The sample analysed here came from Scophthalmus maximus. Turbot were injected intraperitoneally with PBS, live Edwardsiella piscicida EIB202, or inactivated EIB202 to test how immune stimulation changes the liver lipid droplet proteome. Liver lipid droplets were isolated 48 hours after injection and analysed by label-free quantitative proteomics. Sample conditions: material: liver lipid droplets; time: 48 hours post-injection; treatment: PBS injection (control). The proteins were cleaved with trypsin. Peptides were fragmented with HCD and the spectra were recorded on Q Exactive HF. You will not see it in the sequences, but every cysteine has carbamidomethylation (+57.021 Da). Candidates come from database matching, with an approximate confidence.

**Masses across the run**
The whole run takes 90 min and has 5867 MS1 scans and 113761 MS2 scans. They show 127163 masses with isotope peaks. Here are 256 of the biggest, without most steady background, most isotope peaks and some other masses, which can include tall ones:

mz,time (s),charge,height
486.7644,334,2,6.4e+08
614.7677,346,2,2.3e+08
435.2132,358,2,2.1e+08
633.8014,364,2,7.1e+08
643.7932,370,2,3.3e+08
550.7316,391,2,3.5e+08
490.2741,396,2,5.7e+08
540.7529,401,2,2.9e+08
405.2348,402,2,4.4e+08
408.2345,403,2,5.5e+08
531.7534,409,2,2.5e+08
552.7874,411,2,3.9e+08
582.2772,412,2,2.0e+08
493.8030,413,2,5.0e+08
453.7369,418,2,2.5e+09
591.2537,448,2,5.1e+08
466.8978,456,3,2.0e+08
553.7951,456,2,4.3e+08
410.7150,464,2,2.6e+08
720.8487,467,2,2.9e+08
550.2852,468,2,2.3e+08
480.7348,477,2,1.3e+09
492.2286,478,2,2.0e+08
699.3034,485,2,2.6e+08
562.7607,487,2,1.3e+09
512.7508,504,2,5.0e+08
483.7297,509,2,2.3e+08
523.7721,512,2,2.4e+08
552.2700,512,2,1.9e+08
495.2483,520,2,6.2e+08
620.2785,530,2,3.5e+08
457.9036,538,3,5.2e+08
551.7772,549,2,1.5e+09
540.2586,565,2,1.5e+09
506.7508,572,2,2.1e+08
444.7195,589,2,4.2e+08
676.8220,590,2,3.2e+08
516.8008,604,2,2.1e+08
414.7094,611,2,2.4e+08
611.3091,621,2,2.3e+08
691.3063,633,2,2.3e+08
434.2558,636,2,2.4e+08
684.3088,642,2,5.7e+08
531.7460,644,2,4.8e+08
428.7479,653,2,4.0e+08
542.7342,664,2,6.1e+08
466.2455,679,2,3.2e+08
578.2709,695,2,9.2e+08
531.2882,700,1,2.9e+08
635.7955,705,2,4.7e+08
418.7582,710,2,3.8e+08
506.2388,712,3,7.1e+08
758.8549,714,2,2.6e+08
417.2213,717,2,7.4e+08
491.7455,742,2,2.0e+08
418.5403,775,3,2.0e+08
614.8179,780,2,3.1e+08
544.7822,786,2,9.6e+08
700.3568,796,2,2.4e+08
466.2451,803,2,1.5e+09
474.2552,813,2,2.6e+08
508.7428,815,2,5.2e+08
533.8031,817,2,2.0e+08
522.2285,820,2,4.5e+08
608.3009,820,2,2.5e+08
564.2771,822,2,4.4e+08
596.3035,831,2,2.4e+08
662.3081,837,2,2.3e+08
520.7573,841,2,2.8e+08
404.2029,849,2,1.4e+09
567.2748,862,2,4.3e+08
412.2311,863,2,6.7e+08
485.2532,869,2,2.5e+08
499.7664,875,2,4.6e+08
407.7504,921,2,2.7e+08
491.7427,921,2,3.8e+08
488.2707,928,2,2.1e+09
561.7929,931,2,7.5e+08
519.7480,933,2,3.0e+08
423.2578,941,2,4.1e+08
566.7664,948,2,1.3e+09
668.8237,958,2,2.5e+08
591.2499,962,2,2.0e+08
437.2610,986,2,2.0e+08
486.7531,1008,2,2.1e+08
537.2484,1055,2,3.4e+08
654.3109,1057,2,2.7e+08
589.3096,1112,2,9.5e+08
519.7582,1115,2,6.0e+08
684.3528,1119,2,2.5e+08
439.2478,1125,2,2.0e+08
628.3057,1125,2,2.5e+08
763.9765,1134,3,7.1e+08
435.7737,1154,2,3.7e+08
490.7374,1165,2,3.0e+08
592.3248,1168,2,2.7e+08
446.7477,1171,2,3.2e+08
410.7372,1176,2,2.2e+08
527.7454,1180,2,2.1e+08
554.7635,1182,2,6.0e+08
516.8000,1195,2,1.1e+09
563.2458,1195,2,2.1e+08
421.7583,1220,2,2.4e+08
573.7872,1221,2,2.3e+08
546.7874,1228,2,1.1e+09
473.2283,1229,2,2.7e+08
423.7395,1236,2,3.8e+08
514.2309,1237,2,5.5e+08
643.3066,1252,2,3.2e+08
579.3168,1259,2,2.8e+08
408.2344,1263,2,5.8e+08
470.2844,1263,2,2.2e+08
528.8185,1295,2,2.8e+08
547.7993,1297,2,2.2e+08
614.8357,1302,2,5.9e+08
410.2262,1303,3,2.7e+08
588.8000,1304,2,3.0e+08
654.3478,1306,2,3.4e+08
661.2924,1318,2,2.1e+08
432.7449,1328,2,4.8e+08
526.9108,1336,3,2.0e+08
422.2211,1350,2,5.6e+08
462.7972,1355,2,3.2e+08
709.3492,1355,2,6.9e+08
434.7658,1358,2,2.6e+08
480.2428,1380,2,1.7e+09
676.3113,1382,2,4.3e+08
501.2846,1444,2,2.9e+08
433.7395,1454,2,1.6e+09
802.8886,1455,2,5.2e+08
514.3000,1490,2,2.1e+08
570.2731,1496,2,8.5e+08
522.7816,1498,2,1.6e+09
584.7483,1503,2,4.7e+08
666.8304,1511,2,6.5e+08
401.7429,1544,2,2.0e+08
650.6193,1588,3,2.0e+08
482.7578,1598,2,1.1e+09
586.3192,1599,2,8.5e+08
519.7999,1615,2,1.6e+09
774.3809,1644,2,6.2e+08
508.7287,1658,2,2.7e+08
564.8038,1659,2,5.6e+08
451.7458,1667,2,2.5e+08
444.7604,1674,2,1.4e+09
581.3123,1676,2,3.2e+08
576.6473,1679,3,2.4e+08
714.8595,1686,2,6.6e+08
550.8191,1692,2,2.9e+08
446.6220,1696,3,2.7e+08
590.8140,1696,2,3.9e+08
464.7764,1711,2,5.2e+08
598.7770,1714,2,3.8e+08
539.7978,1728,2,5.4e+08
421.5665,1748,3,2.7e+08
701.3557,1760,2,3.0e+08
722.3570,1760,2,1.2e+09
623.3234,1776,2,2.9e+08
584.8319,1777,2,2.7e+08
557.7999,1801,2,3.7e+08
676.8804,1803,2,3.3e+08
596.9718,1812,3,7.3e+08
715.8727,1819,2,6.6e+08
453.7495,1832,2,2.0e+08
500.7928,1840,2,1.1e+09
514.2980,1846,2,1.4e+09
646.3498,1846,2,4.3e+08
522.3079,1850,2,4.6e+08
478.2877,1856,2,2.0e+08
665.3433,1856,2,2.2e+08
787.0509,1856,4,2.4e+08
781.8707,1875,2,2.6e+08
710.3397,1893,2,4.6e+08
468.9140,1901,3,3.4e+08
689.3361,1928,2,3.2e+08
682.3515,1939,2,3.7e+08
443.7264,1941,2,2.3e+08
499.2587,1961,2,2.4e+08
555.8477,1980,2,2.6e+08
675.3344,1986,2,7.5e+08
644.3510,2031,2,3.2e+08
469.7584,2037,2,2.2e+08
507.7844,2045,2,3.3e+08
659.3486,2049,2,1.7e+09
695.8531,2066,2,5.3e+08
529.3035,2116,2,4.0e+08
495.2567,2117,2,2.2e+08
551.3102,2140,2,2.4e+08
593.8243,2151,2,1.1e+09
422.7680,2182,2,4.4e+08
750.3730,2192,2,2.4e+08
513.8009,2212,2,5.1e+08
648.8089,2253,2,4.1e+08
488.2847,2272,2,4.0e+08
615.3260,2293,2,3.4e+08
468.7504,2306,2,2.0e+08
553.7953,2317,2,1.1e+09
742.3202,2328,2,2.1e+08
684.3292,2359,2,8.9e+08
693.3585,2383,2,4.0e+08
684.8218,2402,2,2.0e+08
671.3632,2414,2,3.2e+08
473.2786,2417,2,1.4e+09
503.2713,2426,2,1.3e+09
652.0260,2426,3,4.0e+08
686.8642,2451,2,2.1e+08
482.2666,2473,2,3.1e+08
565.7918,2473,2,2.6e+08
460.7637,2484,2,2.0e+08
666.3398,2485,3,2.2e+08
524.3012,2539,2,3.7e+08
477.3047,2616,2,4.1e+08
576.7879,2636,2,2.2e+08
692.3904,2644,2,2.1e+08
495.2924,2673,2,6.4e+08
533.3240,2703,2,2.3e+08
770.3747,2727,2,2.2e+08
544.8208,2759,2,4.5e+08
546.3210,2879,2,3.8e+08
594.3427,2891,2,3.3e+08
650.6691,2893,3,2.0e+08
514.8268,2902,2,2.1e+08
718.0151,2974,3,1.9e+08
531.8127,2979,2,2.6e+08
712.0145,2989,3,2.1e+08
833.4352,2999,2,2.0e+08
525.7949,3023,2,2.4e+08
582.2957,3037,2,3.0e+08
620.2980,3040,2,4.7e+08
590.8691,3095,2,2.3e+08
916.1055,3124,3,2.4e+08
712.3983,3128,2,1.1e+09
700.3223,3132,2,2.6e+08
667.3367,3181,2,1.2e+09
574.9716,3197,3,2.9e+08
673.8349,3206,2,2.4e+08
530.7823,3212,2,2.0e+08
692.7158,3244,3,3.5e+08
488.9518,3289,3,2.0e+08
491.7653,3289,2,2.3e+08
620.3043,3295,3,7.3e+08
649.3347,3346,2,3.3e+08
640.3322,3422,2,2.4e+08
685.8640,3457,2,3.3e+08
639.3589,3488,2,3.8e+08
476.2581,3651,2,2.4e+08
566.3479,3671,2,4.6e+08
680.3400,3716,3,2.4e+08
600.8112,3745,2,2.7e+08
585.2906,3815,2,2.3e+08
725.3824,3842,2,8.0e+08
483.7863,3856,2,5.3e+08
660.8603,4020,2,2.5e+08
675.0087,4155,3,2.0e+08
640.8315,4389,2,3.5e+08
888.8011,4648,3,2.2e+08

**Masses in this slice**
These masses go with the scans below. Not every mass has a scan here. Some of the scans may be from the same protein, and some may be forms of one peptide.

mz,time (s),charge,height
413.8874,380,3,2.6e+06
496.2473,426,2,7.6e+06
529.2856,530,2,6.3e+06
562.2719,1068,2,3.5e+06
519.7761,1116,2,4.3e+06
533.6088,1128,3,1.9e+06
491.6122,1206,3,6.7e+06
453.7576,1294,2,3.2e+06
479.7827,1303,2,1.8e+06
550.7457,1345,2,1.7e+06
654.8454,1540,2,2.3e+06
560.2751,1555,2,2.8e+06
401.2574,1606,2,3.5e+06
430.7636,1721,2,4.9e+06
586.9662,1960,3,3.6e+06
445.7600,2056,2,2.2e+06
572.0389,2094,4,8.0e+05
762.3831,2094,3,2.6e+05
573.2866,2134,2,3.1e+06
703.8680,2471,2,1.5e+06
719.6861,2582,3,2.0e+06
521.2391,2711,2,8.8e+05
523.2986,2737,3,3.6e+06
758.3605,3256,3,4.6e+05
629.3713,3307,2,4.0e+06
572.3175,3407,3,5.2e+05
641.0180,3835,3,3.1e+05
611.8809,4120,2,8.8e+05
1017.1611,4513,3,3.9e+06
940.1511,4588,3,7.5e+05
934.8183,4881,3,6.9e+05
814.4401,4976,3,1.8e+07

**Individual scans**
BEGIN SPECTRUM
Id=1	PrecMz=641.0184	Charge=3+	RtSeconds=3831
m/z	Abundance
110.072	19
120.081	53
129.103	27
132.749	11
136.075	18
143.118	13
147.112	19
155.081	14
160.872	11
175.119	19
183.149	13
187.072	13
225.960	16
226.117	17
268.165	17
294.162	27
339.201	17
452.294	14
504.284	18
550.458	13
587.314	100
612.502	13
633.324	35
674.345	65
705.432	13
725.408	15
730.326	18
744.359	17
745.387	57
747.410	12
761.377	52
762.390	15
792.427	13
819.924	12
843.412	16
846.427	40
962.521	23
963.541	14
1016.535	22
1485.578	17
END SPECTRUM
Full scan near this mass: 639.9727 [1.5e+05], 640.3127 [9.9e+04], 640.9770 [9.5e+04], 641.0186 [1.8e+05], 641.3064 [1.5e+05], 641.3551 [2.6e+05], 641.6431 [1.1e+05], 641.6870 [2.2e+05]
Ion assignments: y_1 = 147.112; y_7 = 587.314; y_7++ = 294.162; y_8 = 674.345; y_9 = 745.387; y_10 = 846.427; y_12 = 1016.535; b_2 = 187.072; b_8 = 792.427; b_10 = 962.521; y_1-H2O = 129.103; y_16-H2O++ = 725.408; internal-GP = 155.081; internal-PQ = 226.117; internal-GPL = 268.165; internal-LPQ = 339.201
Match: GEGPLPQILGLTASPGTGGAK (confidence 90%)
From: RNA helicase (SMAX5B_008715, A0A2U9CSX1)

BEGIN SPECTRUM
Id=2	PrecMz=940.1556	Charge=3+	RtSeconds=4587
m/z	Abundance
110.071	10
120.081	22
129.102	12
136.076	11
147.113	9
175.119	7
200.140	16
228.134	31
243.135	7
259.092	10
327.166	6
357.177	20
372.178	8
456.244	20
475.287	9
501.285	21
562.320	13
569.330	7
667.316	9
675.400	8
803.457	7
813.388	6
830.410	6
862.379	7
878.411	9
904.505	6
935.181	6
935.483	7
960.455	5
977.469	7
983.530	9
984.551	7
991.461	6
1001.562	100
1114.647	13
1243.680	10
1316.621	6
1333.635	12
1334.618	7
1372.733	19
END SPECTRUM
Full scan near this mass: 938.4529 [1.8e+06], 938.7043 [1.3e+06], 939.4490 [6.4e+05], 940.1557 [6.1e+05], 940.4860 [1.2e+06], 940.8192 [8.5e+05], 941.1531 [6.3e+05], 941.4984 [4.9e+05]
Ion assignments: y_1 = 147.113; y_4 = 475.287; y_5 = 562.320; y_6 = 675.400; y_7 = 803.457; y_8 = 904.505; y_9 = 1001.562; y_9++ = 501.285; y_10 = 1114.647; y_11 = 1243.680; y_12 = 1372.733; b_2 = 228.134; b_3 = 357.177; b_4 = 456.244; b_5 = 569.330; b_7 = 830.410; b_8 = 977.469; b_11 = 1333.635; y_1-H2O = 129.102; b_7-NH3 = 813.388; b_8-NH3 = 960.455; a_2 = 200.140; internal-LE = 243.135; internal-EE = 259.092; internal-PTQ = 327.166; internal-IEE = 372.178; imm(F) = 120.081
Match: NLEVLNM(ox)FNNQIEELPTQISSLQK (confidence 90%)
From: Ras suppressor protein 1 (rsu1, A0A8D2ZWY0)

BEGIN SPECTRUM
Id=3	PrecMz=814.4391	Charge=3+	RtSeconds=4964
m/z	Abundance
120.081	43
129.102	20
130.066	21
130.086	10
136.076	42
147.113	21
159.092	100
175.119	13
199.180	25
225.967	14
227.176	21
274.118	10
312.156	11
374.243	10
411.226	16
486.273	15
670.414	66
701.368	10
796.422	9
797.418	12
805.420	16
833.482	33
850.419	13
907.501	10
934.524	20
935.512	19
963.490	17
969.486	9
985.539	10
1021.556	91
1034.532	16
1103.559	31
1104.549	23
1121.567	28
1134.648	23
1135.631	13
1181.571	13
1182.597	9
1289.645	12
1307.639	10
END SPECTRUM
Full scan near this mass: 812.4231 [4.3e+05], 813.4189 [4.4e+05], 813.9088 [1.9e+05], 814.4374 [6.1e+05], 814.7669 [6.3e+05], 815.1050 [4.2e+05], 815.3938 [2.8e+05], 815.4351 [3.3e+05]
Ion assignments: y_1 = 147.113; y_6 = 670.414; y_7 = 833.482; y_8 = 934.524; y_9 = 1021.556; y_10 = 1134.648; b_2 = 227.176; b_3 = 374.243; b_9 = 850.419; b_10 = 963.490; b_11 = 1034.532; b_12 = 1121.567; b_13 = 1307.639; y_1-H2O = 129.102; y_1-NH3 = 130.086; b_12-H2O = 1103.559; b_13-H2O = 1289.645; a_2 = 199.180; internal-SW = 274.118; internal-PVD = 312.156; internal-PVDV = 411.226; imm(F) = 120.081; imm(Y) = 136.076; imm(W) = 159.092
Match: LLFAGGM(ox)SGIASWISTYPVDVIK (confidence 90%)
From: Mitochondrial basic amino acids transporter (F2P81_003442, A0A6A4TM45)

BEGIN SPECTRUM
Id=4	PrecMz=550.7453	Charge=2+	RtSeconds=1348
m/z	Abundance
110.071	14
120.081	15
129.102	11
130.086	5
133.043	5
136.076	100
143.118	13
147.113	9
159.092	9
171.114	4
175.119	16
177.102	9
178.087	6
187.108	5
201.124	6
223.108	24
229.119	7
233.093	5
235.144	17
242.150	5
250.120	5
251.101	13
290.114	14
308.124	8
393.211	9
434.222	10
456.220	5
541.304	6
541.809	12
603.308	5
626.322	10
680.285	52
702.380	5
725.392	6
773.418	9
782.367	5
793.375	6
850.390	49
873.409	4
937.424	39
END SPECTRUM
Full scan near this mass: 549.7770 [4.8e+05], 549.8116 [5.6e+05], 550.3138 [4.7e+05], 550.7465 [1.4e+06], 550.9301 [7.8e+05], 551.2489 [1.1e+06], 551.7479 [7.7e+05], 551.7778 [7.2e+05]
Ion assignments: y_1 = 175.119; y_3 = 434.222; y_5 = 680.285; y_6 = 793.375; y_7 = 850.390; y_8 = 937.424; b_2 = 251.101; b_3 = 308.124; b_2-H2O = 233.093; b_3-H2O = 290.114; a_2 = 223.108; internal-GI-CO = 143.118; internal-GI = 171.114; imm(C(cam)) = 133.043; imm(Y) = 136.076
Match: YSGIMDCVR (confidence 99%)
From: Mitochondrial basic amino acids transporter (F2P81_003442, A0A6A4TM45)

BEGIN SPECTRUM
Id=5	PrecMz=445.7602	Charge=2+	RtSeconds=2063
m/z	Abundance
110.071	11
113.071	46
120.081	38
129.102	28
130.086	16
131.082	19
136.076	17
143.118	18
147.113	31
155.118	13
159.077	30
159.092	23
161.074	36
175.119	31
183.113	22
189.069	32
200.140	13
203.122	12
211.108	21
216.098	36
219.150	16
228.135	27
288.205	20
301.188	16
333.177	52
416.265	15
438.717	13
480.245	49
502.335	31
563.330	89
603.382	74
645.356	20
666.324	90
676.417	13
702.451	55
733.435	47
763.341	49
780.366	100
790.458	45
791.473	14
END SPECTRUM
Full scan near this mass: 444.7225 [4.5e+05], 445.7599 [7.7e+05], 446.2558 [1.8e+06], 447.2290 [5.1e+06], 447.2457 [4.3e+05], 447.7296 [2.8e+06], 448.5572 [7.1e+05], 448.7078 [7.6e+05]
Ion assignments: y_1 = 175.119; y_2 = 288.205; y_4 = 502.335; y_5 = 603.382; y_6 = 702.451; b_2 = 189.069; a_2 = 161.074
Match: GMVTTLLR (confidence 95%)
From: Mitochondrial basic amino acids transporter (F2P81_003442, A0A6A4TM45)

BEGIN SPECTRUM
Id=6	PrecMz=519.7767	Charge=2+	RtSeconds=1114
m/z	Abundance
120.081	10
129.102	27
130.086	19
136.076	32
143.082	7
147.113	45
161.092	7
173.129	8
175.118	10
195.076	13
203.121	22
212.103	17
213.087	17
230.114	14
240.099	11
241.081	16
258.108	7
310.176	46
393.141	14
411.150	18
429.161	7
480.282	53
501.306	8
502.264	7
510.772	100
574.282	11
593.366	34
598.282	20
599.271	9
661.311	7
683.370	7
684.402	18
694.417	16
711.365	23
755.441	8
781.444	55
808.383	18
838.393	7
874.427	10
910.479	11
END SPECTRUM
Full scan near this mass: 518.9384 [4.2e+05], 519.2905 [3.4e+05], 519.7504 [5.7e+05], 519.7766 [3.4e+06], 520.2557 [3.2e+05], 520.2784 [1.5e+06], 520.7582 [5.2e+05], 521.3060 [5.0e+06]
Ion assignments: y_1 = 147.113; y_2 = 310.176; y_4 = 480.282; y_5 = 593.366; y_6 = 694.417; y_7 = 781.444; y_8 = 910.479; b_2 = 258.108; y_1-H2O = 129.102; y_1-NH3 = 130.086; b_2-H2O = 240.099; b_2-NH3 = 241.081; b_4-NH3 = 429.161; b_6-H2O = 598.282; b_6-NH3 = 599.271; b_7-H2O = 711.365; b_8-H2O = 874.427; a_2 = 230.114; p-H2O++ = 510.772; imm(Y) = 136.076
Match: QESTLGLYK (confidence 99%)
From: Mitochondrial basic amino acids transporter (F2P81_003442, A0A6A4TM45)

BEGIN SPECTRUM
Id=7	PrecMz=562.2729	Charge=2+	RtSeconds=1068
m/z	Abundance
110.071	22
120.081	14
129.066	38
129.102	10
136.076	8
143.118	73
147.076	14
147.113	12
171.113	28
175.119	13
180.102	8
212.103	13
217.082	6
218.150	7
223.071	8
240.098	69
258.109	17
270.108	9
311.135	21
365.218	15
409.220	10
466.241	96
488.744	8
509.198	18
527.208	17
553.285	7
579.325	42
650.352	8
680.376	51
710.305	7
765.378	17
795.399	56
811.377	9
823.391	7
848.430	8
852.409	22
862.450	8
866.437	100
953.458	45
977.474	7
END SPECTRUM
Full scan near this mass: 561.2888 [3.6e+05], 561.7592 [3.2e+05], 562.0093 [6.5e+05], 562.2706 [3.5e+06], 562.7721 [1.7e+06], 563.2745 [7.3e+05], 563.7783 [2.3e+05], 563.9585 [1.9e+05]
Ion assignments: y_1 = 175.119; y_3 = 409.220; y_4 = 466.241; y_5 = 579.325; y_6 = 680.376; y_7 = 795.399; y_8 = 866.437; b_2 = 258.109; y_8-H2O = 848.430; y_9-NH3 = 977.474; y_9-H2O++ = 488.744; b_2-H2O = 240.098; b_3-H2O = 311.135; b_5-H2O = 527.208; internal-IG-CO = 143.118; internal-IG = 171.113; internal-DT = 217.082; imm(F) = 120.081
Match: EQADTIGSFR (confidence 99%)
From: RNA helicase (SMAX5B_008715, A0A2U9CSX1)

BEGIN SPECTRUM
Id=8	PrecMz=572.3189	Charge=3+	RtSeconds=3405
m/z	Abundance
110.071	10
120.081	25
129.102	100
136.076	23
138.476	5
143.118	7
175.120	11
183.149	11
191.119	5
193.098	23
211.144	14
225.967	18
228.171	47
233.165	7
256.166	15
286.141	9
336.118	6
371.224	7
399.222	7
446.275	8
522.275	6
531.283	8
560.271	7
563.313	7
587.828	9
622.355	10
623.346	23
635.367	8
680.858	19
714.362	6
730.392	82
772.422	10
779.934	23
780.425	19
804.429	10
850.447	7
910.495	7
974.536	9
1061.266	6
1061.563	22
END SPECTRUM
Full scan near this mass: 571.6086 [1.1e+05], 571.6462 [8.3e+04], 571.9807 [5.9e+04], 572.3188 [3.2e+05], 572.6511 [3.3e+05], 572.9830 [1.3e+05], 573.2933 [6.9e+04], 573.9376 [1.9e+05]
Ion assignments: no ion series assigned
Match: no peptide assigned

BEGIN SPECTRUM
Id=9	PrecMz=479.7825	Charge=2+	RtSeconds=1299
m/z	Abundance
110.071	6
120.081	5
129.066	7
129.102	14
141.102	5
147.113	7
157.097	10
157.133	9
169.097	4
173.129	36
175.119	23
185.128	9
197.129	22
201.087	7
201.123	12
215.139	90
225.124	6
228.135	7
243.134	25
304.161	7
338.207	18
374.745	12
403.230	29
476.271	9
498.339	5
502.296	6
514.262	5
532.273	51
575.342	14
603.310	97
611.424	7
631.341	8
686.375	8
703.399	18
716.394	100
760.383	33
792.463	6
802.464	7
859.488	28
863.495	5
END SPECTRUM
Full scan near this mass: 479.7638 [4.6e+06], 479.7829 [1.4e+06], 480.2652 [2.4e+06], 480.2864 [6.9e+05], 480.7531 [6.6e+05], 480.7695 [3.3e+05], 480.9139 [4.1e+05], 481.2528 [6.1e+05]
Ion assignments: y_1 = 147.113; y_4 = 476.271; y_5 = 575.342; y_6 = 703.399; y_7 = 802.464; y_8 = 859.488; b_2 = 157.097; y_6-NH3 = 686.375; a_2 = 129.102
Match: VGVQVSLEK (confidence 90%)
From: RNA helicase (SMAX5B_008715, A0A2U9CSX1)

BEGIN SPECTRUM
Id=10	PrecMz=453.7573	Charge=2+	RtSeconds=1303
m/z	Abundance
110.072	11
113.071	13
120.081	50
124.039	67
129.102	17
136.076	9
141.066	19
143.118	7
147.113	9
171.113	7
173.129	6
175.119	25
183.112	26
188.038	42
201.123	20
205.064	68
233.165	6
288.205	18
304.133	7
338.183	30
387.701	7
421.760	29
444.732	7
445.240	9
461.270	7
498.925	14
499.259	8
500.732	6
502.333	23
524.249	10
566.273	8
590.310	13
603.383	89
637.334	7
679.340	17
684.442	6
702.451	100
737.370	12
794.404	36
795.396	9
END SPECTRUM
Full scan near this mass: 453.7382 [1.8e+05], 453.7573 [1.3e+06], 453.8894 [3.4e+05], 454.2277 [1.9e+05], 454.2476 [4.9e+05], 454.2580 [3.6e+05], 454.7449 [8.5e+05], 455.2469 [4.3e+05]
Relative to scan 5, this peptide measures about 15.99 Da heavier. The peaks in common include that scan's y_1, y_2, y_4, y_5 and y_6. Shifted by that mass: that scan's b_2 to 205.064.
Ion assignments: y_1 = 175.119; y_2 = 288.205; y_4 = 502.333; y_5 = 603.383; y_6 = 702.451; b_2 = 205.064; b_3 = 304.133; y_6-H2O = 684.442; b_2-CH4SO = 141.066; p-CH4SO++ = 421.760; p-NH3++ = 445.240
Match: GM(ox)VTTLLR (confidence 95%)
From: Mitochondrial basic amino acids transporter (F2P81_003442, A0A6A4TM45)

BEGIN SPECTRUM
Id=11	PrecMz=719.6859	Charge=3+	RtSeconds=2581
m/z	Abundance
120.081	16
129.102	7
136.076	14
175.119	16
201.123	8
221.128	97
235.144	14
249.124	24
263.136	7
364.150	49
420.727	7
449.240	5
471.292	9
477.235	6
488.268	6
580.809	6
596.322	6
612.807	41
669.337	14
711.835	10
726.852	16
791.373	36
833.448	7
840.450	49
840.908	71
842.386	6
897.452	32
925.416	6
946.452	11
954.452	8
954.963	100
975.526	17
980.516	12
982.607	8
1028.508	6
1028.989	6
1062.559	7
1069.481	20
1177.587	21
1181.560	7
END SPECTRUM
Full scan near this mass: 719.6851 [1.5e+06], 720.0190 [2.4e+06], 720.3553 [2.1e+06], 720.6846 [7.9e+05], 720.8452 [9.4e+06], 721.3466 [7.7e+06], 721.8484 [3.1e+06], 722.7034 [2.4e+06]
Ion assignments: y_1 = 175.119; y_5 = 596.322; y_7 = 840.450; y_7++ = 420.727; y_10 = 1181.560; y_11++ = 669.337; y_12++ = 726.852; y_13++ = 791.373; y_14++ = 840.908; y_15++ = 897.452; y_16++ = 954.963; b_2 = 249.124; b_3 = 364.150; b_4 = 477.235; y_16-NH3++ = 946.452; a_2 = 221.128; a_4 = 449.240; imm(F) = 120.081
Match: TFDIVEDRPEDPFGNHLR (confidence 99%)
From: RNA helicase (SMAX5B_008715, A0A2U9CSX1)

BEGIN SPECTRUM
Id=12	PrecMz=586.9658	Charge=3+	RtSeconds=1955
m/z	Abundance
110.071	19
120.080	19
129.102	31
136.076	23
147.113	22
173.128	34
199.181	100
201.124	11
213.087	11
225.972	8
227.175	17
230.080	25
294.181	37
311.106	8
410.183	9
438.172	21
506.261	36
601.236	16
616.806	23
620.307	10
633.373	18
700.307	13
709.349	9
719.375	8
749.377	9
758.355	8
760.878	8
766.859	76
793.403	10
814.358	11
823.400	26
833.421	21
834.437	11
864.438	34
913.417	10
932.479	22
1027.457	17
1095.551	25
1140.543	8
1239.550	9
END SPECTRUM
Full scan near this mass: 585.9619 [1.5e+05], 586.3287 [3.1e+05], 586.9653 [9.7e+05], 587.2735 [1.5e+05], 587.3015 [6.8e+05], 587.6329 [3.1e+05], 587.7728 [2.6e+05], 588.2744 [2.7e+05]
Ion assignments: y_1 = 147.113; y_2 = 294.181; y_4 = 506.261; y_5 = 620.307; y_6 = 719.375; y_7 = 833.421; y_8 = 932.479; y_9 = 1095.551; y_10++ = 616.806; y_12++ = 709.349; y_13++ = 766.859; y_14++ = 823.400; b_2 = 227.175; y_1-H2O = 129.102; y_13-NH3++ = 758.355; a_2 = 199.181; internal-PD = 213.087; internal-DNAH = 438.172; imm(H) = 110.071; imm(F) = 120.080; imm(Y) = 136.076
Match: LIDNAHYVNVNPDFK (confidence 99%)
From: RNA helicase (SMAX5B_008715, A0A2U9CSX1)

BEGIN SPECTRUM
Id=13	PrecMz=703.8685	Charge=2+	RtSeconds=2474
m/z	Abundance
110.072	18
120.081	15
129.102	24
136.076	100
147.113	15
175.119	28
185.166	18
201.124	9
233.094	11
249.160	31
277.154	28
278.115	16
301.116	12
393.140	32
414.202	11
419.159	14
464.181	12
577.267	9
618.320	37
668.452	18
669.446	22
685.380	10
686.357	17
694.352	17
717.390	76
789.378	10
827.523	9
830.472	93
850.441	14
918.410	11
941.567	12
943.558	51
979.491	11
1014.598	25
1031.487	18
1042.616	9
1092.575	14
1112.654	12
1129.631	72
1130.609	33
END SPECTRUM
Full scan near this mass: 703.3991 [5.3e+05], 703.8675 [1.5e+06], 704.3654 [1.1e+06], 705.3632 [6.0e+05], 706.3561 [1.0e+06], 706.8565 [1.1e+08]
Ion assignments: y_1 = 175.119; y_5 = 618.320; y_6 = 717.390; y_7 = 830.472; y_8 = 943.558; y_9 = 1014.598; y_10 = 1129.631; b_2 = 278.115; b_3 = 393.140; b_4 = 464.181; b_5 = 577.267; internal-NDA = 301.116; internal-NDAL = 414.202; imm(Y) = 136.076
Match: YNDALLVNDTLR (confidence 99%)
From: RNA helicase (SMAX5B_008715, A0A2U9CSX1)

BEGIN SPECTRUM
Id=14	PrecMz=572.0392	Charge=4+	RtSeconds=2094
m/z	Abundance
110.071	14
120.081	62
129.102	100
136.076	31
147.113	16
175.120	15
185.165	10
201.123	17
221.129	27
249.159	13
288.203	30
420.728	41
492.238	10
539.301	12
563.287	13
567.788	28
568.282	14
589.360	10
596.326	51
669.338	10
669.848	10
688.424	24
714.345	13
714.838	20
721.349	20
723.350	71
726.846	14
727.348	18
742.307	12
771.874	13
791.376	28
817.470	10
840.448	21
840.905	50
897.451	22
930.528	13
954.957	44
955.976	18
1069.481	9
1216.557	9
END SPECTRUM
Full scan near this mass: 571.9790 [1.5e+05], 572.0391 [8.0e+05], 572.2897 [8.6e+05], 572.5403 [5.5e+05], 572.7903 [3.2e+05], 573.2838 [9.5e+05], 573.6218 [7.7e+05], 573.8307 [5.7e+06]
Against scan 11, this peptide measures about 128.09 Da heavier. The peaks in common include that scan's y_7, y_7++, y_11++, y_12++, y_13++, y_14++, y_15++ and y_16++. Shifted by that mass: that scan's b_3 to 492.238 (b_4 here).
Ion assignments: y_1 = 175.120; y_2 = 288.203; y_4 = 539.301; y_5 = 596.326; y_7 = 840.448; y_7++ = 420.728; y_11++ = 669.338; y_12++ = 726.846; y_13++ = 791.376; y_14++ = 840.905; y_15++ = 897.451; y_16++ = 954.957; b_4 = 492.238; b_12++ = 723.350; b_13++ = 771.874; b_12-H2O++ = 714.345; b_12-NH3++ = 714.838; p-NH3++++ = 567.788; imm(H) = 110.071; imm(F) = 120.081; y_12++ M+1 = 727.348
Match: KTFDIVEDRPEDPFGNHLR (confidence 99%)
From: RNA helicase (SMAX5B_008715, A0A2U9CSX1)

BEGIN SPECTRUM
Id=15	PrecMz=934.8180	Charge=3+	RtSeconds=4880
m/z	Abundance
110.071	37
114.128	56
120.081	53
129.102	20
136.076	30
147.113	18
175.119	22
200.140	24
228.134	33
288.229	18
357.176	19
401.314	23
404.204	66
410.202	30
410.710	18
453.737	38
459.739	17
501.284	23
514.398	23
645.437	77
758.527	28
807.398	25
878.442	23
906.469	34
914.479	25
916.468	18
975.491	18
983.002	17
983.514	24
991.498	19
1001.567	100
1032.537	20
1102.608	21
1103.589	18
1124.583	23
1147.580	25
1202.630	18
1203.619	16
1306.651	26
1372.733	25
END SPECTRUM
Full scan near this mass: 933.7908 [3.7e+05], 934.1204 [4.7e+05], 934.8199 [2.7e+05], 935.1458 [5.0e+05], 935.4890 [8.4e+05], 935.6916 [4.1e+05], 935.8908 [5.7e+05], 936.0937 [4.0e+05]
Against scan 2, this peptide measures about 16.01 Da lighter. Shared peaks include scan 2's b_2, b_3, y_1, y_9, y_9++ and y_12.
Ion assignments: y_1 = 147.113; y_9 = 1001.567; y_9++ = 501.284; y_12 = 1372.733; b_2 = 228.134; b_3 = 357.176; y_1-H2O = 129.102; a_2 = 200.140; imm(F) = 120.081
Match: NLEVLNMFNNQIEELPTQISSLQK (confidence 60%)
From: Ras suppressor protein 1 (rsu1, A0A8D2ZWY0), if the peptide is right

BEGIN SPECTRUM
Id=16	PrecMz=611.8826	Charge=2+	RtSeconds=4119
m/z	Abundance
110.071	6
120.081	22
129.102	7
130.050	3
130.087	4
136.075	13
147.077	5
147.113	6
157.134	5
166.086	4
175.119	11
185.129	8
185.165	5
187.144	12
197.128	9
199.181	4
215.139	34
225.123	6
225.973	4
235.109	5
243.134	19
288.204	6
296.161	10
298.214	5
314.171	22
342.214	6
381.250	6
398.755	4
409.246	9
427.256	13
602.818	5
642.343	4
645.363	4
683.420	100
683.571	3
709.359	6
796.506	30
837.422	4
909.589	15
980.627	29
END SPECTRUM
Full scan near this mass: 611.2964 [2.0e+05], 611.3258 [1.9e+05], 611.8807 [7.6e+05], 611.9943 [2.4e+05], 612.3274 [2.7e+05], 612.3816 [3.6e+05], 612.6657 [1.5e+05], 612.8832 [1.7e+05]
Ion assignments: y_1 = 175.119; y_2 = 288.204; y_6 = 683.420; y_6++ = 342.214; y_7 = 796.506; y_7++ = 398.755; y_8 = 909.589; y_9 = 980.627; b_2 = 243.134; b_3 = 314.171; b_4 = 427.256; b_2-H2O = 225.123; b_3-H2O = 296.161; b_4-H2O = 409.246; a_2 = 215.139; internal-IA-CO = 157.134; internal-IA = 185.129; internal-IAL = 298.214
Match: EIALLPNLAIR (confidence 99%)
From: RNA helicase (SMAX5B_008715, A0A2U9CSX1)

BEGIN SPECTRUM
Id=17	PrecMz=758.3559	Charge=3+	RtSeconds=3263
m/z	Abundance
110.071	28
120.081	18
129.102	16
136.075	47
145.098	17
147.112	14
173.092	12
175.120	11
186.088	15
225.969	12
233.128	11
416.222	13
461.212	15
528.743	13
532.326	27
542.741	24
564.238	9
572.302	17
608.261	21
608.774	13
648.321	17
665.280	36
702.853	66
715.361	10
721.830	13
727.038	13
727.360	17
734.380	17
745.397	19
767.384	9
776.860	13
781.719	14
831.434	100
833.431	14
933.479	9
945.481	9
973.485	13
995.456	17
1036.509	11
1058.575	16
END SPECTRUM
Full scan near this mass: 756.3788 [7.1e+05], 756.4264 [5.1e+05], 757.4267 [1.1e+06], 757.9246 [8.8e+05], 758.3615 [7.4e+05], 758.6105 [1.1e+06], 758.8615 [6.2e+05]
Ion assignments: y_1 = 175.120; y_4 = 532.326; y_6 = 734.380; y_7 = 831.434; y_7++ = 416.222; y_9 = 1058.575; b_8++ = 461.212; b_9++ = 542.741; b_10++ = 608.261; b_11++ = 665.280; b_12++ = 721.830; imm(H) = 110.071; imm(F) = 120.081; imm(Y) = 136.075
Match: AMMHAIHEYMNLPSDFPLR (confidence 90%)
From: RNA helicase (SMAX5B_008715, A0A2U9CSX1)

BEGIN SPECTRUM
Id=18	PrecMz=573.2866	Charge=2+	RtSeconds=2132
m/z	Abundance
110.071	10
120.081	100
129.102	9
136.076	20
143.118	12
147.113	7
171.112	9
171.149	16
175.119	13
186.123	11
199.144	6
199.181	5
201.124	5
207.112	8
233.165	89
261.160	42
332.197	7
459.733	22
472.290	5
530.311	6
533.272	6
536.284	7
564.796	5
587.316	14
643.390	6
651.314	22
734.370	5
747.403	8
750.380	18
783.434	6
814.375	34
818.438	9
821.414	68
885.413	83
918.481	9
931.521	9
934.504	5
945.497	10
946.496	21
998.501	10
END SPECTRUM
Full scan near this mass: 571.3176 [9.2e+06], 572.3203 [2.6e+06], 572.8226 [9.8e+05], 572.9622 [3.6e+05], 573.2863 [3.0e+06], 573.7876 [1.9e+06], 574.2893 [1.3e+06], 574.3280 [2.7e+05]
Ion assignments: y_1 = 175.119; y_4 = 536.284; y_5 = 651.314; y_6 = 814.375; y_7 = 885.413; y_8 = 998.501; b_2 = 261.160; b_3 = 332.197; y_4-CH4SO = 472.290; y_5-CH4SO = 587.316; y_6-CH4SO = 750.380; y_7-CH4SO = 821.414; y_8-CH4SO = 934.504; a_2 = 233.165; imm(F) = 120.081; imm(Y) = 136.076
Match: FLAYDM(ox)LTR (confidence 99%)
From: Mitochondrial basic amino acids transporter (F2P81_003442, A0A6A4TM45)

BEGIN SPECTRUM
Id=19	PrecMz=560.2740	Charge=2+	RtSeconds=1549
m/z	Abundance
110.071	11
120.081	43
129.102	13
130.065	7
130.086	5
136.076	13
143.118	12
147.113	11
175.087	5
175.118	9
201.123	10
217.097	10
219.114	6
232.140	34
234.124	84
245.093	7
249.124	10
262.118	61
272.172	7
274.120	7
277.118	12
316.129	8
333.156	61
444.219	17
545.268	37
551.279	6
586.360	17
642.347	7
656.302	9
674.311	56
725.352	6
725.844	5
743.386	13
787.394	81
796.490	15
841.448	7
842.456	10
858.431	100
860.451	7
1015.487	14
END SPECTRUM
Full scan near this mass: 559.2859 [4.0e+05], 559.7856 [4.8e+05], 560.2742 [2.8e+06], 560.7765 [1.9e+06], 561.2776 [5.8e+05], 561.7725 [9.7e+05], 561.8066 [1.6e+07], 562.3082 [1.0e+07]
Ion assignments: y_1 = 175.118; y_2 = 232.140; y_4 = 444.219; y_5 = 545.268; y_6 = 674.311; y_7 = 787.394; y_8 = 858.431; b_2 = 262.118; b_3 = 333.156; y_6-H2O = 656.302; b_2-NH3 = 245.093; b_3-NH3 = 316.129; a_2 = 234.124; internal-FA = 219.114; imm(F) = 120.081
Match: NFALETPDGR (confidence 99%)
From: RNA helicase (SMAX5B_008715, A0A2U9CSX1)

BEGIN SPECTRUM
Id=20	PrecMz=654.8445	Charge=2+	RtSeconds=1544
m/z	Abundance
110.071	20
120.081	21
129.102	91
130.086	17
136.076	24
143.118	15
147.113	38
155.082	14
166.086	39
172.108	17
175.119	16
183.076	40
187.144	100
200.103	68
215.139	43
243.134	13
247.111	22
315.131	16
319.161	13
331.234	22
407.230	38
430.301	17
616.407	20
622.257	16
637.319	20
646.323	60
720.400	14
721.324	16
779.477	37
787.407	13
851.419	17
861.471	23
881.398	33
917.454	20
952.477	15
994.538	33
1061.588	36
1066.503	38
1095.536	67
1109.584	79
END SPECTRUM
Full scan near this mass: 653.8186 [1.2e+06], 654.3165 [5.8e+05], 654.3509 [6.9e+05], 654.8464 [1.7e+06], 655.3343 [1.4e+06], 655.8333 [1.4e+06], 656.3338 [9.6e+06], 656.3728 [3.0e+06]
Ion assignments: y_1 = 147.113; y_3 = 331.234; y_4 = 430.301; y_6 = 616.407; y_7 = 779.477; y_10 = 1109.584; b_2 = 200.103; b_3 = 315.131; y_1-H2O = 129.102; y_1-NH3 = 130.086; b_2-NH3 = 183.076; a_2 = 172.108; p-NH3++ = 646.323; imm(Y) = 136.076
Match: AQDSQYSVVALK (confidence 99%)
From: RNA helicase (SMAX5B_008715, A0A2U9CSX1)

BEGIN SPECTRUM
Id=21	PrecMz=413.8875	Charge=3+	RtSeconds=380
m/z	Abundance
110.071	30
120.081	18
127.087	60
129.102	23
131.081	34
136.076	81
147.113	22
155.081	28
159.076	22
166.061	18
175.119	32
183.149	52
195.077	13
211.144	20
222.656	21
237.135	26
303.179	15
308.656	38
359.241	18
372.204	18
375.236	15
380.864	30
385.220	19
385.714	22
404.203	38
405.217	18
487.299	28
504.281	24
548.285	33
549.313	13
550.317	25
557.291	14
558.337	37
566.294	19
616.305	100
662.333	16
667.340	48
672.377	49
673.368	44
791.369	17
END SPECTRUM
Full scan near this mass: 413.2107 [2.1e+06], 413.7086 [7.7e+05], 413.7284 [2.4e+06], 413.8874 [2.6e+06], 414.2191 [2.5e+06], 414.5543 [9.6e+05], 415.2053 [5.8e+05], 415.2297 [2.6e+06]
Ion assignments: y_1 = 147.113; y_4 = 548.285; y_6 = 791.369; y_9+++ = 380.864; b_2 = 237.135; y_1-H2O = 129.102; imm(H) = 110.071; imm(Y) = 136.076
Match: VHLVDQHYTK (confidence 90%)
From: RNA helicase (SMAX5B_008715, A0A2U9CSX1)
Apparently also in the isolation window: GPNAQLAR, 2+, precursor 413.73. Ions: b_2 = 155.081; y_1 = 175.119; y_3 = 359.241; y_4 = 487.299; y_5 = 558.337; y_6 = 672.377

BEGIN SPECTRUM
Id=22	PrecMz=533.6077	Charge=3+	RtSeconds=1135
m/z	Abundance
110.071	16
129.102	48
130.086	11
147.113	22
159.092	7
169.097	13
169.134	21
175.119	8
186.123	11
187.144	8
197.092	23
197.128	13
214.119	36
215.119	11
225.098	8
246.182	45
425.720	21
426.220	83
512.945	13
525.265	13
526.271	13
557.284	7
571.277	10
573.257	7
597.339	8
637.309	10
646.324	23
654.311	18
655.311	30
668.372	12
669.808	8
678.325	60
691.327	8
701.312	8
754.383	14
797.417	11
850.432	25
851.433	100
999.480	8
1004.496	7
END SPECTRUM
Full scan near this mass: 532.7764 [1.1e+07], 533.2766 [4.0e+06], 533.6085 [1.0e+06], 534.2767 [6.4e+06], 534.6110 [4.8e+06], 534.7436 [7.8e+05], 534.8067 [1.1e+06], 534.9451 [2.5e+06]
Ion assignments: y_1 = 175.119; y_5 = 573.257; y_6 = 701.312; y_9 = 999.480; b_2-H2O = 197.128; a_2 = 187.144; imm(H) = 110.071
Match: LTAEAIAQVQGM(ox)GHR selected as M+1 (confidence 65%); DIYRVKSCEMVAK (confidence 10%)
From: RNA helicase (SMAX5B_008715, A0A2U9CSX1), if the peptide is right

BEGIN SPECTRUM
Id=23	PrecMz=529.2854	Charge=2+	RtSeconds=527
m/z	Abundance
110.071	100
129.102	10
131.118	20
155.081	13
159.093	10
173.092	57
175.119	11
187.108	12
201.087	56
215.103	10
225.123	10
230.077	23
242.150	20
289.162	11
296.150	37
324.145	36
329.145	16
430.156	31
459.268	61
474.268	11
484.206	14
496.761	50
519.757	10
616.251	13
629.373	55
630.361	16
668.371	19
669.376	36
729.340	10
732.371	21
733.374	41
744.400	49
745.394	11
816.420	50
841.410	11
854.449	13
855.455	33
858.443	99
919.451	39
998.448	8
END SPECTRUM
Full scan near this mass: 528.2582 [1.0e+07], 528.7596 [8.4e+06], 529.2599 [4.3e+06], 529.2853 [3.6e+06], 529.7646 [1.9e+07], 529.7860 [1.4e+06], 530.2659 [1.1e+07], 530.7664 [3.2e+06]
Ion assignments: y_5 = 474.268; y_7 = 630.361; y_8 = 745.394; y_9 = 816.420; b_2 = 242.150; y_1-H2O = 129.102; b_2-NH3 = 225.123
Match: LQADGVGGVNK (confidence 90%)
From: Mitochondrial basic amino acids transporter (F2P81_003442, A0A6A4TM45)
Apparently also in the isolation window: AENDVAGLNR, 2+, precursor 529.76. Ions: y_1 = 175.119; b_2 = 201.087; y_2 = 289.162; b_4 = 430.156; y_4 = 459.268; y_6 = 629.373; y_7 = 744.400; y_8 = 858.443

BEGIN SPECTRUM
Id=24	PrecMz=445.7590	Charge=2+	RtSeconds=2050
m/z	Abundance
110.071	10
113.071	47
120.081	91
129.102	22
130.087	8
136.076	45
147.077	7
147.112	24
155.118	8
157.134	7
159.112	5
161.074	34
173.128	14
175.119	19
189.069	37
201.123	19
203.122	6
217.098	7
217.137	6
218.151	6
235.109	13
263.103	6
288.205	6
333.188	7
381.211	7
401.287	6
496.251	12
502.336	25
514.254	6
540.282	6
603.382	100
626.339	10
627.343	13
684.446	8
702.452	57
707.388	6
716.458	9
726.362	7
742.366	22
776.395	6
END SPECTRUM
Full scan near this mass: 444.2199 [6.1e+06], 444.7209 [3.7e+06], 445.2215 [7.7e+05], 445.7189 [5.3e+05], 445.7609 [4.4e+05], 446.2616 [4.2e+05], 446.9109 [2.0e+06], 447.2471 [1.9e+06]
The same precursor as scan 5 and at about the same time. Shared peaks include that scan's b_2, y_1, y_2, y_4, y_5 and y_6.
Ion assignments: y_1 = 175.119; y_2 = 288.205; y_3 = 401.287; y_4 = 502.336; y_5 = 603.382; y_6 = 702.452; b_2 = 189.069; y_6-H2O = 684.446; a_2 = 161.074
Match: GMVTTLLR (confidence 95%)
From: Mitochondrial basic amino acids transporter (F2P81_003442, A0A6A4TM45)

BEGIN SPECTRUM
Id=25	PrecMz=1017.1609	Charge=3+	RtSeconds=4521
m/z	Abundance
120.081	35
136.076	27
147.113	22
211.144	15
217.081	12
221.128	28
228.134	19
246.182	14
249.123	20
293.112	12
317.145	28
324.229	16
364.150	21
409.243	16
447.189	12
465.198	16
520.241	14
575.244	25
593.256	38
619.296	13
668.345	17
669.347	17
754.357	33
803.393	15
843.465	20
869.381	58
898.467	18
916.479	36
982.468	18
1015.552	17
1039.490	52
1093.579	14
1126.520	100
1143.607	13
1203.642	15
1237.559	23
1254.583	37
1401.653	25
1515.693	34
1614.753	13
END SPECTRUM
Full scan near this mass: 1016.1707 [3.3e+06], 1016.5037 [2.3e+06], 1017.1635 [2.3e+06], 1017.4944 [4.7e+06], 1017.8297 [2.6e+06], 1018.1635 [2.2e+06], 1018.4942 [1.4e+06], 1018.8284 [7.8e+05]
Ion assignments: no ion series assigned
Match: no peptide assigned

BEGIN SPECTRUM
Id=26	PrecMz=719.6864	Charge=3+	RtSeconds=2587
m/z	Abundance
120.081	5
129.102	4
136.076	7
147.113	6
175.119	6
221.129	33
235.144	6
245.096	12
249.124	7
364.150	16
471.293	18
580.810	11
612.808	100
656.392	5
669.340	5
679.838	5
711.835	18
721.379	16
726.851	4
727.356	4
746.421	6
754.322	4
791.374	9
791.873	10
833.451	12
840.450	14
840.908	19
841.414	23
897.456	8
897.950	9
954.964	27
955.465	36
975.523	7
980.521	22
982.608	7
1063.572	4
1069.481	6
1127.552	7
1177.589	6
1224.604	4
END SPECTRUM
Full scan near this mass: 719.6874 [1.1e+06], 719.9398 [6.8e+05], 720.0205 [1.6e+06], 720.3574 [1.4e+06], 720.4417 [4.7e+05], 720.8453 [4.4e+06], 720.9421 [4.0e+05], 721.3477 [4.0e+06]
Same precursor as scan 11 and at about the same time. Shared peaks include scan 11's y_1, y_7, y_11++, y_12++, y_13++, y_14++, y_15++ and y_16++.
Ion assignments: y_1 = 175.119; y_7 = 840.450; y_8 = 955.465; y_11++ = 669.340; y_12++ = 726.851; y_13++ = 791.374; y_14++ = 840.908; y_15++ = 897.456; y_16++ = 954.964; b_2 = 249.124; b_3 = 364.150; a_2 = 221.129; imm(F) = 120.081; y_12++ M+1 = 727.356; y_13++ M+1 = 791.873; y_14++ M+1 = 841.414; y_15++ M+1 = 897.950
Match: TFDIVEDRPEDPFGNHLR (confidence 99%)
From: RNA helicase (SMAX5B_008715, A0A2U9CSX1)

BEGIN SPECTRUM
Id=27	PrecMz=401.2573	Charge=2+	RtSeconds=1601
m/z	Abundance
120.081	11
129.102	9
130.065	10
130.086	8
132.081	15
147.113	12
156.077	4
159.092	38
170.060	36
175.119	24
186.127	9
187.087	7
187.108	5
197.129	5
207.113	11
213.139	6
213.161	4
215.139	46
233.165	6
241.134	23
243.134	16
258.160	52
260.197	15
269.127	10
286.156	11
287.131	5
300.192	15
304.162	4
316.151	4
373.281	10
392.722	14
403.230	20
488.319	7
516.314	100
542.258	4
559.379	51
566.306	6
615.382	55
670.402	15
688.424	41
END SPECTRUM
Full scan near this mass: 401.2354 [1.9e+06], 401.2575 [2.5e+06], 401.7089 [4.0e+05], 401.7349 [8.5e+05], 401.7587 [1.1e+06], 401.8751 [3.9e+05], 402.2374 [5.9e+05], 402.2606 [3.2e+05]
Ion assignments: y_1 = 147.113; y_2 = 260.197; y_3 = 373.281; y_5 = 559.379; y_6 = 688.424; b_2 = 243.134; y_1-H2O = 129.102; y_1-NH3 = 130.086; a_2 = 215.139; internal-SVL = 300.192; internal-ESV = 316.151
Match: LESVLLK (confidence 85%)
From: RNA helicase (SMAX5B_008715, A0A2U9CSX1)

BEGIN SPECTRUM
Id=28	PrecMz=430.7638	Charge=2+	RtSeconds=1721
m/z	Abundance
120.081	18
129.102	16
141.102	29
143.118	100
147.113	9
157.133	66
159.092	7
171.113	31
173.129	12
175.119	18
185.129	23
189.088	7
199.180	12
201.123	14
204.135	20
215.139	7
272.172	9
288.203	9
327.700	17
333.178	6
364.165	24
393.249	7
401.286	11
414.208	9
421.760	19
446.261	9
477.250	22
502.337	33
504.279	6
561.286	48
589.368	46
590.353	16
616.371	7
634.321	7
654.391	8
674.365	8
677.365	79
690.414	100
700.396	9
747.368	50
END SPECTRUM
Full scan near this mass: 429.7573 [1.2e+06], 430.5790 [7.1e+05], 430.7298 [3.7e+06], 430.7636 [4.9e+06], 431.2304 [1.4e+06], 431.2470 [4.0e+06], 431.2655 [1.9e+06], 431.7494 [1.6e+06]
Ion assignments: y_1 = 175.119; y_2 = 288.203; y_3 = 401.286; y_4 = 502.337; y_5 = 589.368; y_6 = 690.414; b_2 = 171.113; y_7-H2O++ = 393.249; a_2 = 143.118; p-H2O++ = 421.760
Match: GLTSTLLR (confidence 98%)
From: Mitochondrial basic amino acids transporter (F2P81_003442, A0A6A4TM45)

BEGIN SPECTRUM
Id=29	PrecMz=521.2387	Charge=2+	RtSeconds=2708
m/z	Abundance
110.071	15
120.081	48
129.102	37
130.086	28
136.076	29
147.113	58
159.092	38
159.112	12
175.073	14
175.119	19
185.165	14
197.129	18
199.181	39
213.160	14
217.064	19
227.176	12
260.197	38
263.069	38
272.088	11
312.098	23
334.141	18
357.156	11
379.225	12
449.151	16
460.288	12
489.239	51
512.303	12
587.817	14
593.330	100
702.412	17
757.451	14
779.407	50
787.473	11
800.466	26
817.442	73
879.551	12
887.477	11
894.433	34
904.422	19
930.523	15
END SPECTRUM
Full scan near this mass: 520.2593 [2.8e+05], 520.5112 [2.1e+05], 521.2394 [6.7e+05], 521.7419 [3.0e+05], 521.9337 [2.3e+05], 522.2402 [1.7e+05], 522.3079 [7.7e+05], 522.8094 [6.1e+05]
Ion assignments: y_1 = 147.113; y_2 = 260.197; y_5 = 593.330; y_6 = 779.407; y_7 = 894.433; b_2 = 263.069; b_3 = 449.151; y_1-H2O = 129.102; y_1-NH3 = 130.086; p-CH4SO++ = 489.239; internal-GFE = 334.141; imm(F) = 120.081; imm(W) = 159.092
Match: M(ox)DWGFELK (confidence 99%)
From: RNA helicase (SMAX5B_008715, A0A2U9CSX1)

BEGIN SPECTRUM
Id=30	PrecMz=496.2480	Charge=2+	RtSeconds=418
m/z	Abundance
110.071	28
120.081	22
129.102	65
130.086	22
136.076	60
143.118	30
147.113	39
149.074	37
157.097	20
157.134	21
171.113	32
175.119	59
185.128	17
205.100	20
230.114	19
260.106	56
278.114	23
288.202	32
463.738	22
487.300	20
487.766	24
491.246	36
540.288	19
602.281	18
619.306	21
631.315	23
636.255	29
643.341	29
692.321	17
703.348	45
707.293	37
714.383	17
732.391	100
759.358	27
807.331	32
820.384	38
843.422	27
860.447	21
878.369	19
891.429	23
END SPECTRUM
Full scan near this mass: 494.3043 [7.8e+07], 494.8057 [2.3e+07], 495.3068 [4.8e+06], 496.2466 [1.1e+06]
Ion assignments: y_1 = 147.113; y_5 = 491.246; y_6 = 619.306; y_7 = 732.391; y_8 = 860.447; b_2 = 260.106; y_1-H2O = 129.102; y_1-NH3 = 130.086; y_6-NH3 = 602.281; y_7-H2O = 714.383; y_8-NH3 = 843.422
Match: MQLQGTGEK (confidence 95%)
From: Mitochondrial basic amino acids transporter (F2P81_003442, A0A6A4TM45)

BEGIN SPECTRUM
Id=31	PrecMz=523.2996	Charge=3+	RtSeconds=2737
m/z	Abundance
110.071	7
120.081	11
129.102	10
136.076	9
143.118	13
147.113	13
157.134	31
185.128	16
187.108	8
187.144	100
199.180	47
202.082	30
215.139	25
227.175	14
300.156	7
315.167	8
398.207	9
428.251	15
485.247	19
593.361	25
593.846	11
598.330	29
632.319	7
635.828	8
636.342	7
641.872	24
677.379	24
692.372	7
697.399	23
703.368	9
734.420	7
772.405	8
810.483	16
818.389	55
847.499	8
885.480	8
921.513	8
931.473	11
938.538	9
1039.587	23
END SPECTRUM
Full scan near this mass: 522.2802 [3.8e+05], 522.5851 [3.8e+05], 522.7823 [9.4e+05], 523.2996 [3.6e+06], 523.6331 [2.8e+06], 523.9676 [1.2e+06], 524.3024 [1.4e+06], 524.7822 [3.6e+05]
Ion assignments: y_1 = 147.113; y_4 = 485.247; y_5 = 598.330; y_6 = 697.399; y_7 = 810.483; y_8 = 938.538; y_9 = 1039.587; y_12++ = 677.379; b_2 = 215.139; y_1-H2O = 129.102; y_8-NH3 = 921.513; a_2 = 187.144; internal-SN = 202.082; internal-LSN = 315.167; internal-LSNI = 428.251; imm(H) = 110.071
Match: TLSNITQLVLSHNK (confidence 99%)
From: Ras suppressor protein 1 (rsu1, A0A8D2ZWY0)

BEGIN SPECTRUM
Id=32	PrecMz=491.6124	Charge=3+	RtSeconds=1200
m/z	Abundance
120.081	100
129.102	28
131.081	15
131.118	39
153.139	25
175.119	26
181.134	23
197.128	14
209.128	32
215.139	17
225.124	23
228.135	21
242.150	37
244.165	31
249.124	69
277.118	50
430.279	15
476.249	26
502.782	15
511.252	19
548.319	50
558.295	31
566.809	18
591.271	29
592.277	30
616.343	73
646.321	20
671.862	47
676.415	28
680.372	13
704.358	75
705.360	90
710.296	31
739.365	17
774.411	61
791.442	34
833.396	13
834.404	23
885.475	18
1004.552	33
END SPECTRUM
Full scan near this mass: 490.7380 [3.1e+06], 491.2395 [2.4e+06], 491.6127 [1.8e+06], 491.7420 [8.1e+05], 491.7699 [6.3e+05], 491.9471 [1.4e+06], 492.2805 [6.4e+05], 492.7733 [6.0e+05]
Ion assignments: y_1 = 175.119; y_4 = 548.319; y_5 = 676.415; y_6 = 791.442; y_8 = 1004.552; y_8++ = 502.782; y_9++ = 566.809; y_10++ = 616.343; y_11++ = 680.372; b_2 = 242.150; y_6-NH3 = 774.411; y_9-NH3++ = 558.295; y_11-NH3++ = 671.862; b_2-NH3 = 225.124
Match: LQVQNVDKPLYR (confidence 99%)
From: Mitochondrial basic amino acids transporter (F2P81_003442, A0A6A4TM45)
Apparently also in the isolation window: FELDTAER, 2+, precursor 490.74. Ions: b_2 = 277.118; y_4 = 476.249; y_5 = 591.271; y_6 = 704.358; y_7 = 833.396

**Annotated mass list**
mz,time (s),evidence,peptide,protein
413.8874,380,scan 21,VHLVDQHYTK,RNA helicase (A0A2U9CSX1)
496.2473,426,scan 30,MQLQGTGEK,Mitochondrial basic amino acids transporter (A0A6A4TM45)
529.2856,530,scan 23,LQADGVGGVNK,Mitochondrial basic amino acids transporter (A0A6A4TM45)
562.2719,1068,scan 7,EQADTIGSFR,RNA helicase (A0A2U9CSX1)
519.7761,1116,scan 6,QESTLGLYK,Mitochondrial basic amino acids transporter (A0A6A4TM45)
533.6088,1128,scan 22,LTAEAIAQVQGM(ox)GHR selected as M+1 (uncertain),"RNA helicase (A0A2U9CSX1), if the peptide is right"
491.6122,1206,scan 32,LQVQNVDKPLYR,Mitochondrial basic amino acids transporter (A0A6A4TM45)
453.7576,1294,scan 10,GM(ox)VTTLLR,Mitochondrial basic amino acids transporter (A0A6A4TM45)
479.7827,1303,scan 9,VGVQVSLEK,RNA helicase (A0A2U9CSX1)
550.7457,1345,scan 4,YSGIMDCVR,Mitochondrial basic amino acids transporter (A0A6A4TM45)
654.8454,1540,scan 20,AQDSQYSVVALK,RNA helicase (A0A2U9CSX1)
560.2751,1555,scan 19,NFALETPDGR,RNA helicase (A0A2U9CSX1)
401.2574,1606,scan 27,LESVLLK,RNA helicase (A0A2U9CSX1)
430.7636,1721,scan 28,GLTSTLLR,Mitochondrial basic amino acids transporter (A0A6A4TM45)
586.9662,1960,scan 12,LIDNAHYVNVNPDFK,RNA helicase (A0A2U9CSX1)
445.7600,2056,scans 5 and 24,GMVTTLLR,Mitochondrial basic amino acids transporter (A0A6A4TM45)
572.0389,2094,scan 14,KTFDIVEDRPEDPFGNHLR,RNA helicase (A0A2U9CSX1)
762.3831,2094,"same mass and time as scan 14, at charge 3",KTFDIVEDRPEDPFGNHLR,RNA helicase (A0A2U9CSX1)
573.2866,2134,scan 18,FLAYDM(ox)LTR,Mitochondrial basic amino acids transporter (A0A6A4TM45)
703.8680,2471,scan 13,YNDALLVNDTLR,RNA helicase (A0A2U9CSX1)
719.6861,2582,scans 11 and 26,TFDIVEDRPEDPFGNHLR,RNA helicase (A0A2U9CSX1)
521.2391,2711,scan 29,M(ox)DWGFELK,RNA helicase (A0A2U9CSX1)
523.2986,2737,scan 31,TLSNITQLVLSHNK,rsu1
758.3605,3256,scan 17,AMMHAIHEYMNLPSDFPLR,RNA helicase (A0A2U9CSX1)
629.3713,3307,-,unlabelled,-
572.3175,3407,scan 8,unlabelled,-
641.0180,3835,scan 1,GEGPLPQILGLTASPGTGGAK,RNA helicase (A0A2U9CSX1)
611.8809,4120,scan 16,EIALLPNLAIR,RNA helicase (A0A2U9CSX1)
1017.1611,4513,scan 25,unlabelled,-
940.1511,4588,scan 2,NLEVLNM(ox)FNNQIEELPTQISSLQK,rsu1
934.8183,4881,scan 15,NLEVLNMFNNQIEELPTQISSLQK (uncertain),"rsu1, if the peptide is right"
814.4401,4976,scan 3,LLFAGGM(ox)SGIASWISTYPVDVIK,Mitochondrial basic amino acids transporter (A0A6A4TM45)

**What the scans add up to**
- Scans 1, 7, 9, 11, 12, 13, 14, 16, 17, 19, 20, 21, 26, 27 and 29: 14 peptides of RNA helicase (SMAX5B_008715, A0A2U9CSX1). These scans cover residues 109-118, 209-229, 268-305, 341-352, 407-413, 470-479, 525-536, 622-636, 641-649, 669-676 and 679-699 of its 729 residues. Scan 22 may belong here too.
- Scans 2 and 31: 2 peptides of Ras suppressor protein 1 (rsu1, A0A8D2ZWY0). These scans cover residues 38-51 and 64-87 of its 313 residues. Scan 15 may belong here too.
- Scans 3, 4, 5, 6, 10, 18, 23, 24, 28, 30 and 32: 9 peptides of Mitochondrial basic amino acids transporter (F2P81_003442, A0A6A4TM45). These scans cover residues 70-81, 93-101, 161-169, 198-205, 214-222, 237-259, 262-281 and 295-302 of its 351 residues.